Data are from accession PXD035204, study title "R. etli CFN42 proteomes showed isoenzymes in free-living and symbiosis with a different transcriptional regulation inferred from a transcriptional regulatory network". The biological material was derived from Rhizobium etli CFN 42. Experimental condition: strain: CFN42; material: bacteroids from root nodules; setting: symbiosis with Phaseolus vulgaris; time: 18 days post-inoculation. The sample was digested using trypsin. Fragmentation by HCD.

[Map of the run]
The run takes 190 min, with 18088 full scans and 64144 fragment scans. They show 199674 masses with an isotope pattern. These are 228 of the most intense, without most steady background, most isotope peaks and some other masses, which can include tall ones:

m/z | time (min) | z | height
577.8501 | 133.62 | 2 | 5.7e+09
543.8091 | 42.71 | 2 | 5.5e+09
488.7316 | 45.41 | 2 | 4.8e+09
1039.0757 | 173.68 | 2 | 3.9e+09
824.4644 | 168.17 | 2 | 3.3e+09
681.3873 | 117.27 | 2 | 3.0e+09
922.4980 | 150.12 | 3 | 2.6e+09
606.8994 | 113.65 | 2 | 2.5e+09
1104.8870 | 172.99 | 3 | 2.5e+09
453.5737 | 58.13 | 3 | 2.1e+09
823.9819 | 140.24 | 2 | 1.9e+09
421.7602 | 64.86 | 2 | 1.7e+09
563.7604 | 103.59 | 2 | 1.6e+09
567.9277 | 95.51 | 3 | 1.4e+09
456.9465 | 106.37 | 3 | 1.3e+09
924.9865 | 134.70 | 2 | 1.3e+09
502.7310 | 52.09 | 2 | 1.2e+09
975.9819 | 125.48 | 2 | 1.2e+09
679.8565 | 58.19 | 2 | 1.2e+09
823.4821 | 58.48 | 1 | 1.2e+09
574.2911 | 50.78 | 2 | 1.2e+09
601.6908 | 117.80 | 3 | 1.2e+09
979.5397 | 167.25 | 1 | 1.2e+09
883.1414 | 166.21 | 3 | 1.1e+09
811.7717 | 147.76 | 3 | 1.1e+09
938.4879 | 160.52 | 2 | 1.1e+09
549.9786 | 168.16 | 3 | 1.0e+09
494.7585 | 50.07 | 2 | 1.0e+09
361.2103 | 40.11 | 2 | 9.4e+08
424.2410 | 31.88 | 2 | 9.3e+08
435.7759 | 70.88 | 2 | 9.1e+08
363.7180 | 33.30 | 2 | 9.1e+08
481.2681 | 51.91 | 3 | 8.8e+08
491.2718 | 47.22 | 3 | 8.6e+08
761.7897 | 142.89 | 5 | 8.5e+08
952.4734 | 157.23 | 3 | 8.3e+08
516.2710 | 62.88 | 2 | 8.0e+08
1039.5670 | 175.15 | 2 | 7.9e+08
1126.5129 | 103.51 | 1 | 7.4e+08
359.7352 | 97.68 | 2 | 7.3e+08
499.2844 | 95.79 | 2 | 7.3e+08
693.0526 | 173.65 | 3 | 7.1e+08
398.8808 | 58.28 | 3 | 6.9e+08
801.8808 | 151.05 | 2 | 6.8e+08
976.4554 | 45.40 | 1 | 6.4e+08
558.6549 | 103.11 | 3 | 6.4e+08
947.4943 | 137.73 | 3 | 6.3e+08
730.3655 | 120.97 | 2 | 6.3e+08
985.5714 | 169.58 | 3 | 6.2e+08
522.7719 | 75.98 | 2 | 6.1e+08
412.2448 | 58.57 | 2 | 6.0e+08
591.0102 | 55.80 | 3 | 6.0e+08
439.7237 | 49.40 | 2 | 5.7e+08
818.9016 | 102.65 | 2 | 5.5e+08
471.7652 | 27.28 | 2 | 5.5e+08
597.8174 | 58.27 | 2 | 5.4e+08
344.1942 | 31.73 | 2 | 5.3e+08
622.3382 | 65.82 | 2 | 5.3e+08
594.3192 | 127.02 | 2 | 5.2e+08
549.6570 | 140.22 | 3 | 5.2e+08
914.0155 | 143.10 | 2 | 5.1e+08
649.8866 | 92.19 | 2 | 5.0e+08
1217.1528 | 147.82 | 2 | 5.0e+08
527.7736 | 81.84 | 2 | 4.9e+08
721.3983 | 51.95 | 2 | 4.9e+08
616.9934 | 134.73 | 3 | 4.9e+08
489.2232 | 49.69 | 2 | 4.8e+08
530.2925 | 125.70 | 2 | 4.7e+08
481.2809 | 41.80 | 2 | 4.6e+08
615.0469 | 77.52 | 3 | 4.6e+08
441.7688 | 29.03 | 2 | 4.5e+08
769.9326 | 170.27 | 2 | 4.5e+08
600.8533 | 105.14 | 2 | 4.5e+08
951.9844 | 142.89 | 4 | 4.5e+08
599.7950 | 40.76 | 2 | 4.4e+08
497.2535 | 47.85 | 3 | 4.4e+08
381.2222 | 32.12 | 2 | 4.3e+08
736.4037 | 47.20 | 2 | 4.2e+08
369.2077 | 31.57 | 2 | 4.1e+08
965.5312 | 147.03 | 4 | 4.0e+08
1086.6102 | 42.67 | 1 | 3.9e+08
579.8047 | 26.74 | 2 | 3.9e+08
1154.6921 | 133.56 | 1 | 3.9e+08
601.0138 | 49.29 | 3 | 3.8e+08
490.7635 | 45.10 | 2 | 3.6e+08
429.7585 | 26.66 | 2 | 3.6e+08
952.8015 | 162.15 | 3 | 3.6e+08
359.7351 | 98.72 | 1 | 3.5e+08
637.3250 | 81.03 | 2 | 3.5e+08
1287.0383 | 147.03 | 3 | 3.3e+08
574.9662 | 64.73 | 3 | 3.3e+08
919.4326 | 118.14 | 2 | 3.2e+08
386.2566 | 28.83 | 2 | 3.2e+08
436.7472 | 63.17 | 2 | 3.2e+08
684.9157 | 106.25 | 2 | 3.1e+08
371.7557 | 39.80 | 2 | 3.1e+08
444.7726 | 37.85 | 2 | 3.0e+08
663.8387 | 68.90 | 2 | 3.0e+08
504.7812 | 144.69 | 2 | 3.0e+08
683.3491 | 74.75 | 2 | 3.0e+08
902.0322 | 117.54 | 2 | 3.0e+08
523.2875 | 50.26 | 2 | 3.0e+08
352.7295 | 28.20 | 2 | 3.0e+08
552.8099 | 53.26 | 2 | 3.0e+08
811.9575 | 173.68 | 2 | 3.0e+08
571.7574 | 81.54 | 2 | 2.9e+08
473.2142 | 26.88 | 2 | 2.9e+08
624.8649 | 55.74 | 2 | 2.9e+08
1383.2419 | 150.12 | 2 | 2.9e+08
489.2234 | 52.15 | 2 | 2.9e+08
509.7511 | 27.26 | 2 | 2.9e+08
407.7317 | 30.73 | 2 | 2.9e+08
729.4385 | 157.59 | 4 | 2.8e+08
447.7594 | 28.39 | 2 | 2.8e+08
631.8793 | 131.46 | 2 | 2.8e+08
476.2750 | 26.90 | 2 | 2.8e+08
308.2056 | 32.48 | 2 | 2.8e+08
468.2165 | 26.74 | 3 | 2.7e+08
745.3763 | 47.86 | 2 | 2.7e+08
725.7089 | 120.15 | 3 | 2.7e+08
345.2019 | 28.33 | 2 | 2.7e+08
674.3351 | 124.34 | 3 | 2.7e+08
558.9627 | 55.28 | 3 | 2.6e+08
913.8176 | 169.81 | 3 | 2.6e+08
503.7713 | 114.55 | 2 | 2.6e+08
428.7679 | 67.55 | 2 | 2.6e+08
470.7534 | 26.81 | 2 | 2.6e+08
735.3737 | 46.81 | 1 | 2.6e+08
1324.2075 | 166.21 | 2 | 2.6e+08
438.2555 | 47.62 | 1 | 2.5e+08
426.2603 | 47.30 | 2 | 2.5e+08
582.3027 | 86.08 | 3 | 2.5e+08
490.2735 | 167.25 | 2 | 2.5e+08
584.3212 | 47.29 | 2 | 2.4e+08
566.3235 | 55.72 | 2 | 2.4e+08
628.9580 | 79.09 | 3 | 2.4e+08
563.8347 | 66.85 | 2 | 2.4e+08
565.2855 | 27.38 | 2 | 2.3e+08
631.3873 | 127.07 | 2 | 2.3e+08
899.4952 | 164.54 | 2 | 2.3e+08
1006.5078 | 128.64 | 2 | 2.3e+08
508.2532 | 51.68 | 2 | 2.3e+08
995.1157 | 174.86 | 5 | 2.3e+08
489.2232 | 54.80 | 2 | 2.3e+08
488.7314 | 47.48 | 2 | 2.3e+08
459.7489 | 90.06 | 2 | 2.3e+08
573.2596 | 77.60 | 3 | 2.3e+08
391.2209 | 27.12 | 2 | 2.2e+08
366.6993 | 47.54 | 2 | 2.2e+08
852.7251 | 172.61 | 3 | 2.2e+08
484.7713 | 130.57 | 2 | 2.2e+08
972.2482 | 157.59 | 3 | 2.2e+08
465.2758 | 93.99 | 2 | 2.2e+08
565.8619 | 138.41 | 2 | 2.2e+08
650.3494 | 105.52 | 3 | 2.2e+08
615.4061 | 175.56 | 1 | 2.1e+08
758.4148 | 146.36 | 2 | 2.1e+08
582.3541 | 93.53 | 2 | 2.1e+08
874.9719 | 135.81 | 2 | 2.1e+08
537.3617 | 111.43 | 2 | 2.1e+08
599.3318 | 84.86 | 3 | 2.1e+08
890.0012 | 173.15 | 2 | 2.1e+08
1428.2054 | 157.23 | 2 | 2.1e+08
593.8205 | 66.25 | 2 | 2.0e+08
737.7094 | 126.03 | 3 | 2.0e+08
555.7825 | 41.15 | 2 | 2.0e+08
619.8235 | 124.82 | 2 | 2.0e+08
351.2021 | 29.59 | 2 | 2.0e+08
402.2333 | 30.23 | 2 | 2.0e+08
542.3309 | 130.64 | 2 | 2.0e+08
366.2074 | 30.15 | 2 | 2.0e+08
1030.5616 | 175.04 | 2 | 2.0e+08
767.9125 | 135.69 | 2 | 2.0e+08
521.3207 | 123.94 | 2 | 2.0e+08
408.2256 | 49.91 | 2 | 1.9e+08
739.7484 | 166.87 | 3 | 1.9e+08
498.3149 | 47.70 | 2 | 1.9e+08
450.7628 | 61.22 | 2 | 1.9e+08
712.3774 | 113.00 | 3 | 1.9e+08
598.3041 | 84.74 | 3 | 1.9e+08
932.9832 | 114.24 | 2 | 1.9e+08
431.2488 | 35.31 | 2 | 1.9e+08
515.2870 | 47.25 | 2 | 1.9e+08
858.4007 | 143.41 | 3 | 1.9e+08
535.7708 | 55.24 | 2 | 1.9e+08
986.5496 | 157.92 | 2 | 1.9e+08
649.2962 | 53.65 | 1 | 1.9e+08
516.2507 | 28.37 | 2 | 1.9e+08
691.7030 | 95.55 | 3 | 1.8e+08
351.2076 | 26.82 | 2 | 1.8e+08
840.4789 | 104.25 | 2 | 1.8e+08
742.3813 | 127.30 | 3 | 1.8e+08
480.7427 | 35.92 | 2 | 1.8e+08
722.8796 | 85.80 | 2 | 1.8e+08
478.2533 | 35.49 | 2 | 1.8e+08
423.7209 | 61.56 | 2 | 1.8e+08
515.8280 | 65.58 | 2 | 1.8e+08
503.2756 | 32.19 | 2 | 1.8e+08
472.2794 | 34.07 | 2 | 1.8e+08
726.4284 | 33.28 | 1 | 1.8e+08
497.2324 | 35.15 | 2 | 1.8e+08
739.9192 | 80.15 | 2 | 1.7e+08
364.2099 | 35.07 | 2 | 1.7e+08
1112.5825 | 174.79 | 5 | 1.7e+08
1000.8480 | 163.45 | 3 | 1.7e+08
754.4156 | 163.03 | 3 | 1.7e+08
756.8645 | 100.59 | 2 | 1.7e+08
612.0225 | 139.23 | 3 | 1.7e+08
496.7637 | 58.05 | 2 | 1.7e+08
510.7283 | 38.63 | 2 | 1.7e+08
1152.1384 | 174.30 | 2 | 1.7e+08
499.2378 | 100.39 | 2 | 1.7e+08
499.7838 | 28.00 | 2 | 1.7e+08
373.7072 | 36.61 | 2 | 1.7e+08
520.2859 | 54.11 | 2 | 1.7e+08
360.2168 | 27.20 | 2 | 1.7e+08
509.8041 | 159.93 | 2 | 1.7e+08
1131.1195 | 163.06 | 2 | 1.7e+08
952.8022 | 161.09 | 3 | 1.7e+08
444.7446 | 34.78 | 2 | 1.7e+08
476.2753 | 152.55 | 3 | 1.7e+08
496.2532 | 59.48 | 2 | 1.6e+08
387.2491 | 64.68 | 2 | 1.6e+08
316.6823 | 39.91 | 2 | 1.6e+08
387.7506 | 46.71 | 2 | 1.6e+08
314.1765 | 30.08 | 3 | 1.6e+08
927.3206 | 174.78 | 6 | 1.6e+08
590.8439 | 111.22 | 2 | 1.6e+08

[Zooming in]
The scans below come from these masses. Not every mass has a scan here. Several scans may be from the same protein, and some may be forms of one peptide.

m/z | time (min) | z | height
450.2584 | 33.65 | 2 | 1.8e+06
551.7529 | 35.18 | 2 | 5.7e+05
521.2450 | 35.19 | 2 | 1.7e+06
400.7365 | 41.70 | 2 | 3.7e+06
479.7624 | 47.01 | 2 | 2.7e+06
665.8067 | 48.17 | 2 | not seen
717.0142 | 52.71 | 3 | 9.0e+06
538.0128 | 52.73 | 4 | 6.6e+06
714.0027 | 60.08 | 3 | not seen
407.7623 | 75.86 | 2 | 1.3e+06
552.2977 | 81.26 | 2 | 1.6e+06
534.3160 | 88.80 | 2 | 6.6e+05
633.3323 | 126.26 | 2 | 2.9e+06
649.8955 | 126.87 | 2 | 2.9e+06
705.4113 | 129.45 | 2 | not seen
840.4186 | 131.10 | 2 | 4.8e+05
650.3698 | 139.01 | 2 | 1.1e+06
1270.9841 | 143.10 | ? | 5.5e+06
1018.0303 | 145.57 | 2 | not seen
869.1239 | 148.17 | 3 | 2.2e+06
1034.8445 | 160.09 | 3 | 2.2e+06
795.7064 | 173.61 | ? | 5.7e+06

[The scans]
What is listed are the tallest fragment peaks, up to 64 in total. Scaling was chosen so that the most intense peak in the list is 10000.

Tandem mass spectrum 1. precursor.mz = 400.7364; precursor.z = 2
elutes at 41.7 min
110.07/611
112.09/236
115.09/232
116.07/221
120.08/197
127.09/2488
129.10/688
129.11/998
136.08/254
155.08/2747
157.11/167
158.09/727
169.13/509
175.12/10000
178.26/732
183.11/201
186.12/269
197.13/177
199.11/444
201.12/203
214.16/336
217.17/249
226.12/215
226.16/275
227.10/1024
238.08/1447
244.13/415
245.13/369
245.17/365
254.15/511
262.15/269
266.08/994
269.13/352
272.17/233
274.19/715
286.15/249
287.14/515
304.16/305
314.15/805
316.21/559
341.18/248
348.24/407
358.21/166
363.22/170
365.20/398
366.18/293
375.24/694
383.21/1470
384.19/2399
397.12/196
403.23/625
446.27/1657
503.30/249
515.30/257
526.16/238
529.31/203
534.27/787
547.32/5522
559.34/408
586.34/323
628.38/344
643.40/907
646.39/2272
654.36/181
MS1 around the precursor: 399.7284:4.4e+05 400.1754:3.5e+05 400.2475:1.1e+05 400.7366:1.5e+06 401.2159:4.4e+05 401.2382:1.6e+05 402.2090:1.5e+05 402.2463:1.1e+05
Peptide: GPVTAISR
Est. probability: 99%
Protein: Hypothetical conserved protein (RHE_CH00621, Q2KCJ9)
Matched peaks: 112.09 = immonium R-NH3, 127.09 = a2, 155.08 = b2, 157.11 = y1-H2O, 158.09 = y1-NH3, 169.13 = internal PV-CO, 175.12 = y1, 183.11 = internal VT-H2O, 197.13 = internal PV, 201.12 = internal VT, 226.16 = a3, 245.13 = y2-NH3, 254.15 = b3, 262.15 = y2, 358.21 = y3-NH3, 363.22 = y7-H2O++, 375.24 = y3, 446.27 = y4, 529.31 = y5-H2O, 547.32 = y5, 628.38 = y6-H2O, 646.39 = y6

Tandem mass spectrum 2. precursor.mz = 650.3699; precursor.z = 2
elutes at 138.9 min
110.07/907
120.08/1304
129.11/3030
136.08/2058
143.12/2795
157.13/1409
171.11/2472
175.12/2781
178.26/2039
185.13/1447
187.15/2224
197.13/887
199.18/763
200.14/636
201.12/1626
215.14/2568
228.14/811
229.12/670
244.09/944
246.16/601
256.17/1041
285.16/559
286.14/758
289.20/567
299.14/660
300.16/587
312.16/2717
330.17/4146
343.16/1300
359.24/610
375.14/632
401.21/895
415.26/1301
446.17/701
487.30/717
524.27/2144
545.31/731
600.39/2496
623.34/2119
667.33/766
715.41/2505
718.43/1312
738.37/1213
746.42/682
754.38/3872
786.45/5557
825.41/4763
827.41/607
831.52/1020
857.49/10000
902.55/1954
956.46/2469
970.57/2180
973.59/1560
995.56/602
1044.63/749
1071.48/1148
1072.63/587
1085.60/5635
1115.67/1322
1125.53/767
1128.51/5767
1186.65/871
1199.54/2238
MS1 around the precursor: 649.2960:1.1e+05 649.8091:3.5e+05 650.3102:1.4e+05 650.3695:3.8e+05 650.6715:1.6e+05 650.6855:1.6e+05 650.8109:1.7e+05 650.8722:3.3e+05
Peptide: LTDIAADIQALR
Est. probability: 99%
Protein: Precorrin-6A synthase [deacetylating] (cobF, Q2JZZ3)
Matched peaks: 175.12 = y1, 187.15 = a2, 197.13 = b2-H2O, 215.14 = b2, 256.17 = internal IAA, 300.16 = internal DIA, 312.16 = b3-H2O, 330.17 = b3, 359.24 = y3, 401.21 = internal TDIA, 487.30 = y4, 600.39 = y5, 715.41 = y6, 786.45 = y7, 857.49 = y8, 970.57 = y9, 1085.60 = y10, 1186.65 = y11
Another precursor seems to contribute: VAGDMAMVFMAR, charge 2, m/z 649.81; its peaks: 171.11 = b2, 228.14 = b3, 246.16 = y2, 343.16 = b4, 524.27 = y4, 623.34 = y5, 754.38 = y6, 825.41 = y7, 956.46 = y8, 1071.48 = y9, 1128.51 = y10, 1199.54 = y11

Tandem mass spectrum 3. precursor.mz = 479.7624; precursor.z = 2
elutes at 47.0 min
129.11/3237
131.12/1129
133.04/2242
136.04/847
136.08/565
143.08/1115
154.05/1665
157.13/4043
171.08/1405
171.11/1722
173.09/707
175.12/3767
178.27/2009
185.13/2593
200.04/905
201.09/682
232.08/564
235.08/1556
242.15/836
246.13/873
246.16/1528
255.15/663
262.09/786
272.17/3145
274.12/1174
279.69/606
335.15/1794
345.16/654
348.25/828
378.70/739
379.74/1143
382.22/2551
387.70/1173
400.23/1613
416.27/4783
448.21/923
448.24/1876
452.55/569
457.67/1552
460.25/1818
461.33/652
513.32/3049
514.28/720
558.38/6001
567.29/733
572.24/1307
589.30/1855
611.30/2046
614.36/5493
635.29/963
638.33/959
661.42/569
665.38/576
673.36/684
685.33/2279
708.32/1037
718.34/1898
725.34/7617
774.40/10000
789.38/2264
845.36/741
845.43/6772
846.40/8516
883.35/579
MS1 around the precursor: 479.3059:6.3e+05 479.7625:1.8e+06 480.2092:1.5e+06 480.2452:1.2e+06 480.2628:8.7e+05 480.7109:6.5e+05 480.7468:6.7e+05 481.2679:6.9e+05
Peptide: IAC(cam)TLQPR
Est. probability: 99%
Protein: Hypothetical conserved protein (RHE_CH00621, Q2KCJ9)
Matched peaks: 133.04 = immonium C(cam), 157.13 = a2, 175.12 = y1, 185.13 = b2, 255.15 = y2-NH3, 272.17 = y2, 345.16 = b3, 378.70 = y6-H2O++, 382.22 = y3-H2O, 387.70 = y6++, 400.23 = y3, 513.32 = y4, 614.36 = y5, 774.40 = y6, 845.43 = y7
Another precursor seems to contribute: IGAEEGLDR, charge 2, m/z 480.24; its peaks: 171.11 = b2, 242.15 = b3, 460.25 = y4, 589.30 = y5, 718.34 = y6, 789.38 = y7, 846.40 = y8

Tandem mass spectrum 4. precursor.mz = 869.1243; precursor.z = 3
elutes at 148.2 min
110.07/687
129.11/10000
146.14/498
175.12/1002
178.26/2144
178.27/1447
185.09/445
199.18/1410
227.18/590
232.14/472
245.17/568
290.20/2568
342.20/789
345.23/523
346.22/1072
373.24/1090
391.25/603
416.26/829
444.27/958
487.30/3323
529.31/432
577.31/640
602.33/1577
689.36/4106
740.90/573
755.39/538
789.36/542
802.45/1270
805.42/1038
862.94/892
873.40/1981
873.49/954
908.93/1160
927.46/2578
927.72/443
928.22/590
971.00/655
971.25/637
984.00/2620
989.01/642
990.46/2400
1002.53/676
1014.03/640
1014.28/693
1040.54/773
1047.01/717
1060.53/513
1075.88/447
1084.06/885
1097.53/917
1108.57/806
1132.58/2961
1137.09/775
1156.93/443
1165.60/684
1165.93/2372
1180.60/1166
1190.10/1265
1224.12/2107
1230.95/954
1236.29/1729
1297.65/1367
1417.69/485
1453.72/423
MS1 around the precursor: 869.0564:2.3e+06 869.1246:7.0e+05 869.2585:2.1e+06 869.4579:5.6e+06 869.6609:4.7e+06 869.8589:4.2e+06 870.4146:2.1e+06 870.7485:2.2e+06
Peptide: LLDPSLLEDEVVEAPAQRPAETGR
Est. probability: 99%
Protein: C-P (Carbon-phosphorus) lyase component protein (phnI, Q2KDU6)
Matched peaks: 175.12 = y1, 199.18 = a2, 227.18 = b2, 232.14 = y2, 342.20 = b3, 577.31 = y11++, 740.90 = y14++, 755.39 = y21+++, 805.42 = y15++, 862.94 = y16++, 927.46 = y17++, 984.00 = y18++, 1040.54 = y19++, 1084.06 = y20++, 1132.58 = y21++, 1137.09 = b21++, 1190.10 = y22++

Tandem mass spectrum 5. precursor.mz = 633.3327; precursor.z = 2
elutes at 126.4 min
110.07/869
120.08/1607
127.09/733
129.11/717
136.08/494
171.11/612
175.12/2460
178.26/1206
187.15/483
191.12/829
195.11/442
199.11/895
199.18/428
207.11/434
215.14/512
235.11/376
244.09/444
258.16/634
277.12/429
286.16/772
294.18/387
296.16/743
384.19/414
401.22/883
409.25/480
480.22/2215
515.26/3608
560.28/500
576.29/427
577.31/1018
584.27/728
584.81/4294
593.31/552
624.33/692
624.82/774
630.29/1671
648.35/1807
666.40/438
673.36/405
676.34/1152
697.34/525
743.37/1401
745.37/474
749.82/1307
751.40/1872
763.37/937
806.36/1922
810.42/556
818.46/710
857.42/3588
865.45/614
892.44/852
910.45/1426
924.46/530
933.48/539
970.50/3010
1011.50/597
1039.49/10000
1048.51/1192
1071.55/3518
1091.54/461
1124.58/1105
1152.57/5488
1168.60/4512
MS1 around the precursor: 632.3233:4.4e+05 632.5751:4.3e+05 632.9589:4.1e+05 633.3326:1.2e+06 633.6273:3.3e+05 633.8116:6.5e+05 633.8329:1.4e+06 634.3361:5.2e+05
Peptide: PPTLNLDNPER
Est. probability: 99%
Protein: 3-oxoacyl-[acyl-carrier-protein] synthase 2 (fabF1, Q2KA88)
Matched peaks: 171.11 = internal PT-CO, 175.12 = y1, 187.15 = internal TL-CO, 195.11 = b2, 199.11 = internal PT, 215.14 = internal TL, 296.16 = b3, 384.19 = y3-NH3, 401.22 = y3, 409.25 = b4, 515.26 = y4, 576.29 = y10-NH3++, 584.81 = y10++, 624.33 = precursor-H2O++, 624.82 = precursor-NH3++, 630.29 = y5, 743.37 = y6, 751.40 = b7, 857.42 = y7, 865.45 = b8, 970.50 = y8, 1071.55 = y9, 1091.54 = b10, 1168.60 = y10

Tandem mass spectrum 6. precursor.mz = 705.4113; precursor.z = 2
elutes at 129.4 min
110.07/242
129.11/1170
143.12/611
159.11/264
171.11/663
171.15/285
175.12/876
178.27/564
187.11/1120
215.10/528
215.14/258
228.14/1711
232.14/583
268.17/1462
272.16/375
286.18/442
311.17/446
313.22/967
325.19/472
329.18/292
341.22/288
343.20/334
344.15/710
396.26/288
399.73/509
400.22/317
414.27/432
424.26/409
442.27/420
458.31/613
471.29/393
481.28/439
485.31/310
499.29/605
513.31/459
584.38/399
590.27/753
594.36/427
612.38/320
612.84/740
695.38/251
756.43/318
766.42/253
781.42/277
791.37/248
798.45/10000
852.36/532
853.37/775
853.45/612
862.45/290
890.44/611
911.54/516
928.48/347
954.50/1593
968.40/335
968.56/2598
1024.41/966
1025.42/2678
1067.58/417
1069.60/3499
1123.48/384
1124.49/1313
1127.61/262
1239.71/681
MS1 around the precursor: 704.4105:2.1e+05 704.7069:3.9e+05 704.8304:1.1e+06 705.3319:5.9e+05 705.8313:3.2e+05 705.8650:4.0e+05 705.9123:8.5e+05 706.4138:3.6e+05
Peptide: VAGLTGIPQDIVAR
Est. probability: 99%
Protein: Carboxypeptidase-related protein (RHE_CH00338, Q2KDC6)
Matched peaks: 143.12 = a2, 171.11 = b2, 175.12 = y1, 215.14 = internal LT, 228.14 = b3, 268.17 = internal GIP, 272.16 = internal GLT, 313.22 = a4, 329.18 = internal GLTG, 341.22 = b4, 343.20 = internal AGLT, 399.73 = y7++, 414.27 = a5, 424.26 = b5-H2O, 442.27 = b5, 458.31 = y4, 471.29 = a6, 481.28 = b6-H2O, 499.29 = b6, 584.38 = a7, 594.36 = b7-H2O, 612.38 = b7, 781.42 = y7-NH3, 798.45 = y7, 911.54 = y8, 968.56 = y9, 1069.60 = y10, 1239.71 = y12

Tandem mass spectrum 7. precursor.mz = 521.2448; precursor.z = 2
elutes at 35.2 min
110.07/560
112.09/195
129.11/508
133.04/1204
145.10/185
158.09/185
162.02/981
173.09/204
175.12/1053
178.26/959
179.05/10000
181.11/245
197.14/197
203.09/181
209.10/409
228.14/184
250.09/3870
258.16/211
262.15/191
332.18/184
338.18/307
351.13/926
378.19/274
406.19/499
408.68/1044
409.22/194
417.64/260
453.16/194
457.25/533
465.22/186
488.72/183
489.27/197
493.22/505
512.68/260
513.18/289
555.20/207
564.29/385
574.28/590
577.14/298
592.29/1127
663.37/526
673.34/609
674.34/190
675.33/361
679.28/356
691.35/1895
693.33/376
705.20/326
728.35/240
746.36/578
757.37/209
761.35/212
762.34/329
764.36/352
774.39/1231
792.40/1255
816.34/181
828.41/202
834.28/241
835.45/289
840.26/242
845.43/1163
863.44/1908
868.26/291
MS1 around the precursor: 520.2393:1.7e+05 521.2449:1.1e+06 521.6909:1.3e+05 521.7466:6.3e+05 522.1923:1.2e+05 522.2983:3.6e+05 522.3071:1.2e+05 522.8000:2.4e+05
Peptide: GPNHSVVTAC(cam)
Est. probability: 99%
Protein: 3-oxoacyl-[acyl-carrier-protein] synthase 2 (fabF1, Q2KA88)
Matched peaks: 110.07 = immonium H, 133.04 = immonium C(cam), 145.10 = internal TA-CO, 173.09 = internal TA, 179.05 = y1, 250.09 = y2, 351.13 = y3, 378.19 = a4, 406.19 = b4, 465.22 = a5, 493.22 = b5, 564.29 = a6, 574.28 = b6-H2O, 592.29 = b6, 673.34 = b7-H2O, 674.34 = b7-NH3, 691.35 = b7, 774.39 = b8-H2O, 792.40 = b8, 835.45 = a9, 845.43 = b9-H2O, 863.44 = b9

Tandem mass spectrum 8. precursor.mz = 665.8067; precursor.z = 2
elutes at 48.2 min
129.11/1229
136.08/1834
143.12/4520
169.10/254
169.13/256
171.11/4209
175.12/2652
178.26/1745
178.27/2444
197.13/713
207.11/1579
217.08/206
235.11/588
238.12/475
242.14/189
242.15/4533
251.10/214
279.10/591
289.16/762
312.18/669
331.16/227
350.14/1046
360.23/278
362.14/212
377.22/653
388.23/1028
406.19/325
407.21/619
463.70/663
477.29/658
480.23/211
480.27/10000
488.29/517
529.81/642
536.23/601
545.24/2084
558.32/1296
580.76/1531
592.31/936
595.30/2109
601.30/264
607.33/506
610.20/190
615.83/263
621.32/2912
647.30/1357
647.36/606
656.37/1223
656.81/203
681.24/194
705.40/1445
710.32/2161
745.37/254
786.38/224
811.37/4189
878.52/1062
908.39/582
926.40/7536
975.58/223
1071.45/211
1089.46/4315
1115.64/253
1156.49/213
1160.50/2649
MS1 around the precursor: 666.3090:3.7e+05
Peptide: GLAYDTDDPAHR
Est. probability: 99%
Protein: Hypothetical conserved protein (RHE_CH00621, Q2KCJ9)
Matched peaks: 136.08 = immonium Y, 143.12 = a2, 169.10 = internal PA, 171.11 = b2, 175.12 = y1, 207.11 = internal AY-CO, 217.08 = internal DT, 235.11 = internal AY, 242.15 = b3, 251.10 = internal YD-CO, 279.10 = internal YD, 312.18 = y2, 350.14 = internal AYD, 406.19 = y7++, 463.70 = y8++, 480.27 = y4, 536.23 = y9-H2O++, 545.24 = y9++, 580.76 = y10++, 595.30 = y5, 656.81 = precursor-H2O++, 710.32 = y6, 811.37 = y7, 908.39 = y8-H2O, 926.40 = y8, 1071.45 = y9-H2O, 1089.46 = y9, 1156.49 = b11, 1160.50 = y10

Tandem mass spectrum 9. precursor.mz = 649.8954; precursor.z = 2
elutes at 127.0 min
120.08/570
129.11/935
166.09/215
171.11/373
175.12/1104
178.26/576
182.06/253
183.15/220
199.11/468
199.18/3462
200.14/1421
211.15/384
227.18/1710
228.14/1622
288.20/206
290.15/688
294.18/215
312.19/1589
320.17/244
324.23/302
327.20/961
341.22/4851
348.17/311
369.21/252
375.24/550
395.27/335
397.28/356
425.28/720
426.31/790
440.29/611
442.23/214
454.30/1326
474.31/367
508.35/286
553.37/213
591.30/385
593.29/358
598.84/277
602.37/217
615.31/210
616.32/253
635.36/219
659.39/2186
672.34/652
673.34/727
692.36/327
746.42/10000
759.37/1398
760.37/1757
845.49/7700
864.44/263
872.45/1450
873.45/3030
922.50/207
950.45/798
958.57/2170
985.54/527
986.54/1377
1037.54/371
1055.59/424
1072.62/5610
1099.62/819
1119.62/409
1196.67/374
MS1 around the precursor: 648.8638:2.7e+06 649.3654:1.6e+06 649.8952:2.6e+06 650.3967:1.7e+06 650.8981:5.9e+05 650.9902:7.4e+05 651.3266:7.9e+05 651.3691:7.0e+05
Peptide: LINLVSGQVSIR
Est. probability: 99%
Protein: 3-oxoacyl-[acyl-carrier-protein] synthase 2 (fabF1, Q2KA88)
Matched peaks: 175.12 = y1, 199.18 = a2, 200.14 = internal IN-CO, 227.18 = b2, 228.14 = internal IN, 288.20 = y2, 327.20 = internal NLV, 341.22 = b3, 375.24 = y3, 426.31 = a4, 440.29 = internal INLV, 454.30 = b4, 474.31 = y4, 553.37 = b5, 602.37 = y5, 659.39 = y6, 746.42 = y7, 845.49 = y8, 958.57 = y9, 1055.59 = y10-NH3, 1072.62 = y10

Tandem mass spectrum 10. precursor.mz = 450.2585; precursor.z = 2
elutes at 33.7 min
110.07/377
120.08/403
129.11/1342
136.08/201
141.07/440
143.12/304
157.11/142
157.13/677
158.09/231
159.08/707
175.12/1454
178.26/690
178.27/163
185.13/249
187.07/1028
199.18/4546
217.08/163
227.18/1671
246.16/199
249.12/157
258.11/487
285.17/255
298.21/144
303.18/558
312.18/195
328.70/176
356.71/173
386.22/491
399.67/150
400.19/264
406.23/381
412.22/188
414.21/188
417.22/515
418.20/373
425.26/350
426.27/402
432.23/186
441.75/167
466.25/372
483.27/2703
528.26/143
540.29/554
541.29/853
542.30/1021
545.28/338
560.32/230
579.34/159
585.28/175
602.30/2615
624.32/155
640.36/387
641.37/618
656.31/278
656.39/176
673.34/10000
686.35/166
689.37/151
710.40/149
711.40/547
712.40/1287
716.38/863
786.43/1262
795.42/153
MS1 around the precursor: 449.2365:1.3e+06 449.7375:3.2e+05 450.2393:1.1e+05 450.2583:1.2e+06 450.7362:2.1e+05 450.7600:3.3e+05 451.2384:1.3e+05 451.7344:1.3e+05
Peptide: LLAGQNGAR
Est. probability: 99%
Protein: 3-oxoacyl-[acyl-carrier-protein] synthase 2 (fabF1, Q2KA88)
Matched peaks: 157.11 = y1-H2O, 157.13 = internal LA-CO, 158.09 = y1-NH3, 175.12 = y1, 185.13 = internal LA, 199.18 = a2, 227.18 = b2, 246.16 = y2, 298.21 = b3, 303.18 = y3, 400.19 = y4-NH3, 417.22 = y4, 441.75 = precursor-NH3++, 528.26 = y5-NH3, 545.28 = y5, 585.28 = y6-NH3, 602.30 = y6, 656.31 = y7-NH3, 673.34 = y7, 786.43 = y8
Another precursor seems to contribute: GEAVDLHR, charge 2, m/z 448.73; its peaks: 187.07 = b2, 258.11 = b3, 312.18 = y2, 425.26 = y3, 540.29 = y4, 710.40 = y6

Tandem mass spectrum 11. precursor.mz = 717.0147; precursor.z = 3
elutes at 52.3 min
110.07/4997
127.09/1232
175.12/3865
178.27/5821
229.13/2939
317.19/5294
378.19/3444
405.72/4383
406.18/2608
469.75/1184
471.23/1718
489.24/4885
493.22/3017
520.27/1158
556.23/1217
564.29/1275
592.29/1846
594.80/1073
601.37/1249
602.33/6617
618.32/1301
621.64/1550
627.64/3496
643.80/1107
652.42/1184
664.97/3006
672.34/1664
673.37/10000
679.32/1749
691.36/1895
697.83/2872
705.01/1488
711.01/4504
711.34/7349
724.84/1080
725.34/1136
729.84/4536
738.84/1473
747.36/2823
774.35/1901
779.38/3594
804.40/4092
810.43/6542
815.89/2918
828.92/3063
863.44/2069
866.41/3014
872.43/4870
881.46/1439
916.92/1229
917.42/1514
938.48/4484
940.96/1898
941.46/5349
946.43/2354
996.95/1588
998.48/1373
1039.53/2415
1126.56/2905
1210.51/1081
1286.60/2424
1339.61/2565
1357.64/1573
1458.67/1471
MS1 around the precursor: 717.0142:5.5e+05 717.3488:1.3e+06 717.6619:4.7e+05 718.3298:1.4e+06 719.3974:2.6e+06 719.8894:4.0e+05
Relative to scan 7, this peptide measures about 1107.55 Da heavier. Shared peaks include that scan's b4, b5, b6, b7 and b9. Moved by the same mass: scan 7's y1 to 1286.60 (y13 here), y2 to 1357.64 (y14 here), y3 to 1458.67 (y15 here).
Peptide: GPNHSVVTAC(cam)STGAHAIGDAAR
Est. probability: 99%
Protein: 3-oxoacyl-[acyl-carrier-protein] synthase 2 (fabF1, Q2KA88)
Matched peaks: 110.07 = immonium H, 127.09 = a2, 175.12 = y1, 229.13 = y2-NH3, 317.19 = y3, 378.19 = a4, 405.72 = y8++, 406.18 = b4, 469.75 = y10++, 471.23 = y5-H2O, 489.24 = y5, 493.22 = b5, 520.27 = y11++, 564.29 = a6, 592.29 = b6, 602.33 = y6, 627.64 = y19+++, 643.80 = y13++, 673.37 = y7, 679.32 = y14++, 691.36 = b7, 711.01 = precursor-H2O+++, 711.34 = precursor-NH3+++, 729.84 = y15++, 738.84 = b15++, 774.35 = b16++, 779.38 = y16++, 810.43 = y8, 828.92 = y17++, 863.44 = b9, 872.43 = y18++, 881.46 = y9, 916.92 = b19++, 917.42 = b19++ 13C, 938.48 = y10, 940.96 = y19++, 1039.53 = y11, 1126.56 = y12, 1286.60 = y13, 1339.61 = b14, 1357.64 = y14, 1458.67 = y15

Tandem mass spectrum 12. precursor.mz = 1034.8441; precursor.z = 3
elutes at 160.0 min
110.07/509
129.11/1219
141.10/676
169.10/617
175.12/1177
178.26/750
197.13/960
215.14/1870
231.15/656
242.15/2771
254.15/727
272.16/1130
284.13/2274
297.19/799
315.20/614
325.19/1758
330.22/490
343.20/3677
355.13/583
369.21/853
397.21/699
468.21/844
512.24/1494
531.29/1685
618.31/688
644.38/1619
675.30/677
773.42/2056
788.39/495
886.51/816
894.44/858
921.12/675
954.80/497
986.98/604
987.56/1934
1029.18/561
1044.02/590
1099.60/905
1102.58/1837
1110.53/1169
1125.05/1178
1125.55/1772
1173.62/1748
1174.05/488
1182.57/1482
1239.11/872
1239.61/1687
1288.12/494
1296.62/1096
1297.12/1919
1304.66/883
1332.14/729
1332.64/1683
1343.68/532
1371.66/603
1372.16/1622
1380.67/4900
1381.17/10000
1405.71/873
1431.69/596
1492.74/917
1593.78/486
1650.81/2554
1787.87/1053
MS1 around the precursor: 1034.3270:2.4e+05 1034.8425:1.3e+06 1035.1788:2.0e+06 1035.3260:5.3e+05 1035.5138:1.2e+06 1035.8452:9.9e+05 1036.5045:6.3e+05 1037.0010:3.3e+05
Peptide: AGLTPADIDYINAHGTSTMADTIELGAVER
Est. probability: 99%
Protein: 3-oxoacyl-[acyl-carrier-protein] synthase 2 (fabF1, Q2KA88)
Matched peaks: 110.07 = immonium H, 141.10 = internal PA-CO, 169.10 = internal PA, 175.12 = y1, 197.13 = internal LT-H2O, 215.14 = internal LT, 242.15 = b3, 254.15 = internal GLT-H2O, 272.16 = internal GLT, 284.13 = internal PAD, 315.20 = a4, 325.19 = b4-H2O, 343.20 = b4, 369.21 = internal GLTP, 397.21 = internal PADI, 512.24 = internal PADID, 531.29 = y5, 644.38 = y6, 675.30 = internal PADIDY, 773.42 = y7, 788.39 = y15-H2O++, 886.51 = y8, 894.44 = y17++, 986.98 = y19++, 1029.18 = precursor-NH3+++, 1102.58 = y10, 1125.05 = y21++, 1125.55 = y21++ 13C, 1173.62 = y11, 1174.05 = y22-NH3++, 1182.57 = y22++, 1239.11 = y23++, 1239.61 = y23++ 13C, 1288.12 = y24-NH3++, 1296.62 = y24++, 1297.12 = y24++ 13C, 1304.66 = y12, 1332.14 = y25++, 1332.64 = y25++ 13C, 1371.66 = y26-H2O++, 1372.16 = y26-NH3++, 1380.67 = y26++, 1381.17 = y26++ 13C, 1405.71 = y13, 1492.74 = y14, 1593.78 = y15, 1650.81 = y16, 1787.87 = y17

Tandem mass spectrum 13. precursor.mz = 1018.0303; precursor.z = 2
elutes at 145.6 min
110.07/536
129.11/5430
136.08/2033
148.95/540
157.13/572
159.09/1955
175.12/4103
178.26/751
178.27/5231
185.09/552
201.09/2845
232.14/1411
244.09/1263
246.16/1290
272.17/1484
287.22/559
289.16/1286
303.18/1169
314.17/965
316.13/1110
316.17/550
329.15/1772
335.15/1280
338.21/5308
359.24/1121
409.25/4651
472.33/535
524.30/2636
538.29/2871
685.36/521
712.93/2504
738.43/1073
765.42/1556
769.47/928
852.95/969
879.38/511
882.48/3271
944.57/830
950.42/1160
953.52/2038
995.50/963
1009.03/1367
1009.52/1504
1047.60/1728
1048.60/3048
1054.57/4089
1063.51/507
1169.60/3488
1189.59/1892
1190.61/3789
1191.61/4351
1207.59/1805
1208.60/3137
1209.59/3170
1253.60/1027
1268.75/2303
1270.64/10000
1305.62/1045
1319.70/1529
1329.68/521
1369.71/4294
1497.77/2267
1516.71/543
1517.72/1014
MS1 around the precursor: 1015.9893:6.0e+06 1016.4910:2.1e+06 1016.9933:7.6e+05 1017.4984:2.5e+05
Peptide: (pyro)-QLLAEQVTDTAGSHEILAR
Est. probability: 99%
Protein: Serine acetyltransferase (cysE2, Q2K454)
Matched peaks: 110.07 = immonium H, 175.12 = y1, 201.09 = internal AE, 246.16 = y2, 314.17 = internal LAE, 329.15 = internal AEQ, 338.21 = b3, 359.24 = y3, 409.25 = b4, 472.33 = y4, 538.29 = b5, 685.36 = y13++, 738.43 = y6, 765.42 = b7, 882.48 = y8, 953.52 = y9, 1009.03 = precursor-H2O++, 1009.52 = precursor-NH3++, 1054.57 = y10, 1169.60 = y11, 1270.64 = y12, 1369.71 = y13, 1497.77 = y14

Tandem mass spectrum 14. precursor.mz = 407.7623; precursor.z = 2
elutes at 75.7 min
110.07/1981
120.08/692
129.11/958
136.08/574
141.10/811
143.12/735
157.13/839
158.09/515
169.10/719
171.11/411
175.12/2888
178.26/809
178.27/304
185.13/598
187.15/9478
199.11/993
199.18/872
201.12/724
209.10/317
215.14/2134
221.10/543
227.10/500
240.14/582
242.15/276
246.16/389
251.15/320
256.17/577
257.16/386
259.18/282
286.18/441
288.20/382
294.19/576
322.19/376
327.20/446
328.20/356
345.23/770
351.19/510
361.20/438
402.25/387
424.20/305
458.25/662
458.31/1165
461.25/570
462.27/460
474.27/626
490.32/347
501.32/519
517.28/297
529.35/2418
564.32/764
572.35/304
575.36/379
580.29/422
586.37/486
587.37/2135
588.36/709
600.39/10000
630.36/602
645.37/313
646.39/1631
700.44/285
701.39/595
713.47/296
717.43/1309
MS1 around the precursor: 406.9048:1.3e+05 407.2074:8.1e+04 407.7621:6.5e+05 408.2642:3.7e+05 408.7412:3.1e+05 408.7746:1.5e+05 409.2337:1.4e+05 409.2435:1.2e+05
Peptide: TLAALAVR
Est. probability: 99%
Protein: C-P (Carbon-phosphorus) lyase component protein (phnI, Q2KDU6)
Matched peaks: 143.12 = internal AV-CO, 157.13 = internal LA-CO, 158.09 = y1-NH3, 171.11 = internal AV, 175.12 = y1, 185.13 = internal LA, 187.15 = a2, 215.14 = b2, 256.17 = internal LAA, 257.16 = y2-NH3, 286.18 = b3, 327.20 = internal AALA, 328.20 = y3-NH3, 345.23 = y3, 458.31 = y4, 529.35 = y5, 600.39 = y6, 713.47 = y7

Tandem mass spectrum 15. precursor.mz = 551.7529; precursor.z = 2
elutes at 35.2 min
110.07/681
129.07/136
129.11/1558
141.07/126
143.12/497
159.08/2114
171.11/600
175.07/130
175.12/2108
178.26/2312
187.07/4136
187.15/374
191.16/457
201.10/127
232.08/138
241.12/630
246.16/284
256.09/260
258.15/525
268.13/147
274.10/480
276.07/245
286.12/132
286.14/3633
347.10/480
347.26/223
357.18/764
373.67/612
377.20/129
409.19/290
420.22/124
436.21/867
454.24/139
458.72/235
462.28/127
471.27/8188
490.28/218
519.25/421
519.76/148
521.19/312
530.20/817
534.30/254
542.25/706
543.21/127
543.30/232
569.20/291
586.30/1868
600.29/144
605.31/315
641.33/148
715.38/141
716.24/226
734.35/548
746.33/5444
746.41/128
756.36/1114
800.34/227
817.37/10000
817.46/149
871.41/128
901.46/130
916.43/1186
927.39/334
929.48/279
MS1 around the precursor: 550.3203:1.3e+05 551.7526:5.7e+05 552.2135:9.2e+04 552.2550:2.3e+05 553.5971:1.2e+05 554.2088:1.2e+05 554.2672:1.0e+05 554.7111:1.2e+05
Peptide: DAVAC(cam)DPQAR
Est. probability: 99%
Protein: Hypothetical conserved protein (RHE_CH00621, Q2KCJ9)
Matched peaks: 143.12 = internal AV-CO, 159.08 = a2, 171.11 = internal AV, 175.12 = y1, 187.07 = b2, 232.08 = internal AC(cam), 246.16 = y2, 258.15 = a3, 268.13 = b3-H2O, 276.07 = internal C(cam)D, 286.14 = b3, 347.10 = internal AC(cam)D, 357.18 = b4, 373.67 = y6++, 409.19 = y7++, 454.24 = y4-NH3, 458.72 = y8++, 471.27 = y4, 586.30 = y5, 746.33 = y6, 800.34 = y7-NH3, 817.37 = y7, 916.43 = y8
Another precursor seems to contribute: ETHEDIMAR, charge 2, m/z 551.26; its peaks: 377.20 = y3, 490.28 = y4, 605.31 = y5, 734.35 = y6, 871.41 = y7, 927.39 = b8

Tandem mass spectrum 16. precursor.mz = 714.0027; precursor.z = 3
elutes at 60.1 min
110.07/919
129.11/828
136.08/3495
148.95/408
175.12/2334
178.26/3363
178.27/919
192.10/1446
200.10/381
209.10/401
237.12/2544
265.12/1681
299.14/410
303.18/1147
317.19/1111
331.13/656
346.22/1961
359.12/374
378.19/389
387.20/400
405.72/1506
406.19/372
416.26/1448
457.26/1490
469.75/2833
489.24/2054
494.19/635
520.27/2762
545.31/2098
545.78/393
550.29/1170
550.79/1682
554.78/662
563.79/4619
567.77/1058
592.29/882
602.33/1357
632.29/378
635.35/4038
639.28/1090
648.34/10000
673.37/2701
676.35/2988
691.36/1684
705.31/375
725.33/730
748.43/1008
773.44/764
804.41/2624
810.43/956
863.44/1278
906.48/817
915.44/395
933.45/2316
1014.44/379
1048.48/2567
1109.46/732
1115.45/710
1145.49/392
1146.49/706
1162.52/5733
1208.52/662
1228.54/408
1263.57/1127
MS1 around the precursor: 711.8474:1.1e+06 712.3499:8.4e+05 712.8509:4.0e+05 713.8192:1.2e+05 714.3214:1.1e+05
Compared with scan 11, the neutral mass is about 9.04 Da lighter. Shared peaks include that scan's y3, y5, y6, y7, y8, y8++, y10++ and y11++. Moved by the same mass, divided by the ion's charge: that scan's y13++ to 639.28, y15++ to 725.33.
Peptide: GPNHSVVTAC(triox)STGAHAIGDAAR
Est. probability: 90%
Protein: 3-oxoacyl-[acyl-carrier-protein] synthase 2 (fabF1, Q2KA88)
Matched peaks: 110.07 = immonium H, 175.12 = y1, 317.19 = y3, 378.19 = a4, 405.72 = y8++, 406.19 = b4, 469.75 = y10++, 489.24 = y5, 520.27 = y11++, 554.78 = y12-H2O++, 563.79 = y12++, 592.29 = b6, 602.33 = y6, 639.28 = y13++, 673.37 = y7, 691.36 = b7, 725.33 = y15++, 810.43 = y8, 863.44 = b9, 1014.44 = b10

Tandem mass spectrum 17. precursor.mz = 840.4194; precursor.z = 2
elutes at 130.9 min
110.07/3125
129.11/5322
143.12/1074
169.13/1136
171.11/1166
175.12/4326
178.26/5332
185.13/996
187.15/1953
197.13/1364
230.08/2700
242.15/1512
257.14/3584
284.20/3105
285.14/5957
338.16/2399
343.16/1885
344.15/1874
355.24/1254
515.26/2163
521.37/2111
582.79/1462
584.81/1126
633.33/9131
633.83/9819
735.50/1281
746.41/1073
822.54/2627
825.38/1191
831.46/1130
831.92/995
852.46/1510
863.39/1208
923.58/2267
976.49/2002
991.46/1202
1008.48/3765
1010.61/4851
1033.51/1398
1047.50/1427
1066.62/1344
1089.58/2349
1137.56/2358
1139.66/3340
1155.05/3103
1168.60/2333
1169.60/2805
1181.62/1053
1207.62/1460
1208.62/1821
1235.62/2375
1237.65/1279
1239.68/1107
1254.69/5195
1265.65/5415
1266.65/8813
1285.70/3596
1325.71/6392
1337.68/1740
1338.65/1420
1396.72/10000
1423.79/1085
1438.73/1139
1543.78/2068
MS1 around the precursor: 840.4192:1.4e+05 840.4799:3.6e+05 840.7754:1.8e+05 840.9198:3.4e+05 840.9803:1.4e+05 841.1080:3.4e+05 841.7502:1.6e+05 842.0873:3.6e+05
Peptide: no confident match

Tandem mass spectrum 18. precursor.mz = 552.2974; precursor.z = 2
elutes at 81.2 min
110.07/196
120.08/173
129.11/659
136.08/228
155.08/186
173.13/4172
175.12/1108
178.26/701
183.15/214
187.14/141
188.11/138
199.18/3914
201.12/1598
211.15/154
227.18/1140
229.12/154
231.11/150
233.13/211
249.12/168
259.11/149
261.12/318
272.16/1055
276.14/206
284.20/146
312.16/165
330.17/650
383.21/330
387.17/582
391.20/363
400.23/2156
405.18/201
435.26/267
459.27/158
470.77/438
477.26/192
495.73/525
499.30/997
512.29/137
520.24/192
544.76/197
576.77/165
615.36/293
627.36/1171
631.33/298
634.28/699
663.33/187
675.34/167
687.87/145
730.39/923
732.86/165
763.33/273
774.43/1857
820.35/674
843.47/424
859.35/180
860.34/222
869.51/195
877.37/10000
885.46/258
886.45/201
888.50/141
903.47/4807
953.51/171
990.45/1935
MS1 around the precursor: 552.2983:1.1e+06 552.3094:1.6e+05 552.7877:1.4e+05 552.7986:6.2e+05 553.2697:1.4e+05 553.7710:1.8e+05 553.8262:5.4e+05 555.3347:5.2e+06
Peptide: TVEFQVPQR
Est. probability: 99%
Protein: Precorrin-6A synthase [deacetylating] (cobF, Q2JZZ3)
Matched peaks: 120.08 = immonium F, 173.13 = a2, 175.12 = y1, 201.12 = b2, 312.16 = b3-H2O, 330.17 = b3, 383.21 = y3-NH3, 387.17 = internal EFQ-H2O, 400.23 = y3, 405.18 = internal EFQ, 499.30 = y4, 627.36 = y5, 774.43 = y6, 885.46 = y7-H2O, 886.45 = y7-NH3, 903.47 = y7

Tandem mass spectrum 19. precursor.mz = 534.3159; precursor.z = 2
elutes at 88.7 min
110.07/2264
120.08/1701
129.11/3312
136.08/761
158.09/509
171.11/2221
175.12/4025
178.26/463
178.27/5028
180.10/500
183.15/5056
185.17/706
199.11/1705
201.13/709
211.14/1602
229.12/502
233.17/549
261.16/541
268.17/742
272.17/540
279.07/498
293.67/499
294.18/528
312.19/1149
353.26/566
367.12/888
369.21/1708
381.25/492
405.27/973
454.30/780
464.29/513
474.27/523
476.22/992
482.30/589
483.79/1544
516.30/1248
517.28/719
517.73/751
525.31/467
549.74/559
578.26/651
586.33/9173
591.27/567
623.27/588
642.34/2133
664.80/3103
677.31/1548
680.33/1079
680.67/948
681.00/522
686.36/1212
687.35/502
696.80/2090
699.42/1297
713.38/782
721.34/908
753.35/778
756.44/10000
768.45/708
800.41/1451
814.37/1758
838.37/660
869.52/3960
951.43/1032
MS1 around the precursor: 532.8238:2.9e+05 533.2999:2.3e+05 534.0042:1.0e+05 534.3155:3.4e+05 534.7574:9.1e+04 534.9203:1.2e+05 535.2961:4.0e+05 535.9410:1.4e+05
Peptide: TPIGLPTNVR
Est. probability: 99%
Protein: Transcriptional regulator protein, LysR family (RHE_CH03538, Q2K4E2)
Matched peaks: 158.09 = y1-NH3, 171.11 = a2, 175.12 = y1, 183.15 = internal PI-CO, 199.11 = b2, 211.14 = internal PI, 268.17 = internal PIG, 293.67 = y5++, 294.18 = b3-H2O, 312.19 = b3, 369.21 = b4, 381.25 = internal PIGL, 454.30 = a5, 464.29 = b5-H2O, 482.30 = b5, 483.79 = y9++, 525.31 = precursor-H2O++, 586.33 = y5, 699.42 = y6, 756.44 = y7, 869.52 = y8

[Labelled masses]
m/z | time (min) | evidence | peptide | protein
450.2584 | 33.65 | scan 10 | LLAGQNGAR | fabF1
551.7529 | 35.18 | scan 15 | DAVAC(cam)DPQAR | Hypothetical conserved protein (Q2KCJ9)
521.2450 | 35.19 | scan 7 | GPNHSVVTAC(cam) | fabF1
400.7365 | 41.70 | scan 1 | GPVTAISR | Hypothetical conserved protein (Q2KCJ9)
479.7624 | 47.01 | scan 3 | IAC(cam)TLQPR | Hypothetical conserved protein (Q2KCJ9)
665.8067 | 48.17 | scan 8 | GLAYDTDDPAHR | Hypothetical conserved protein (Q2KCJ9)
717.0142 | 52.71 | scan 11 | GPNHSVVTAC(cam)STGAHAIGDAAR | fabF1
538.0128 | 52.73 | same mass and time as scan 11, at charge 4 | GPNHSVVTAC(cam)STGAHAIGDAAR | fabF1
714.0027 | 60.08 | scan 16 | GPNHSVVTAC(triox)STGAHAIGDAAR | fabF1
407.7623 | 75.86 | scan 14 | TLAALAVR | phnI
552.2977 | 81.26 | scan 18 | TVEFQVPQR | cobF
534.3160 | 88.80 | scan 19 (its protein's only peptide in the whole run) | TPIGLPTNVR | Transcriptional regulator protein, LysR family (Q2K4E2) (rests on one peptide)
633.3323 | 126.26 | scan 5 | PPTLNLDNPER | fabF1
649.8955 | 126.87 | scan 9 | LINLVSGQVSIR | fabF1
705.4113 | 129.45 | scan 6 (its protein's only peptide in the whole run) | VAGLTGIPQDIVAR | Carboxypeptidase-related protein (Q2KDC6) (rests on one peptide)
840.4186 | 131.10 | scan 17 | unknown | -
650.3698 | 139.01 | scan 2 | LTDIAADIQALR | cobF
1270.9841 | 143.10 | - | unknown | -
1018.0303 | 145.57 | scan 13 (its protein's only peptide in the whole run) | (pyro)-QLLAEQVTDTAGSHEILAR | cysE2 (rests on one peptide)
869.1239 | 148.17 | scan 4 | LLDPSLLEDEVVEAPAQRPAETGR | phnI
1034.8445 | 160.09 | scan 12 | AGLTPADIDYINAHGTSTMADTIELGAVER | fabF1
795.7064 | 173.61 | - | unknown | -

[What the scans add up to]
- Scans 1, 3, 8 and 15: 4 peptides of Hypothetical conserved protein (RHE_CH00621, Q2KCJ9). These scans cover residues 69-80, 106-115, 244-251 and 374-381 of its 494 residues.
- Scans 2 and 18: 2 peptides of Precorrin-6A synthase [deacetylating] (cobF, Q2JZZ3). These scans cover residues 62-70 and 219-230 of its 254 residues.
- Scans 4 and 14: 2 peptides of C-P (Carbon-phosphorus) lyase component protein (phnI, Q2KDU6). These scans cover residues 58-65 and 128-151 of its 368 residues.
- Scans 5, 7, 9, 10, 11, 12 and 16: 6 peptides of 3-oxoacyl-[acyl-carrier-protein] synthase 2 (fabF1, Q2KA88). These scans cover residues 26-34, 145-156, 161-182, 298-327 and 370-380 of its 420 residues.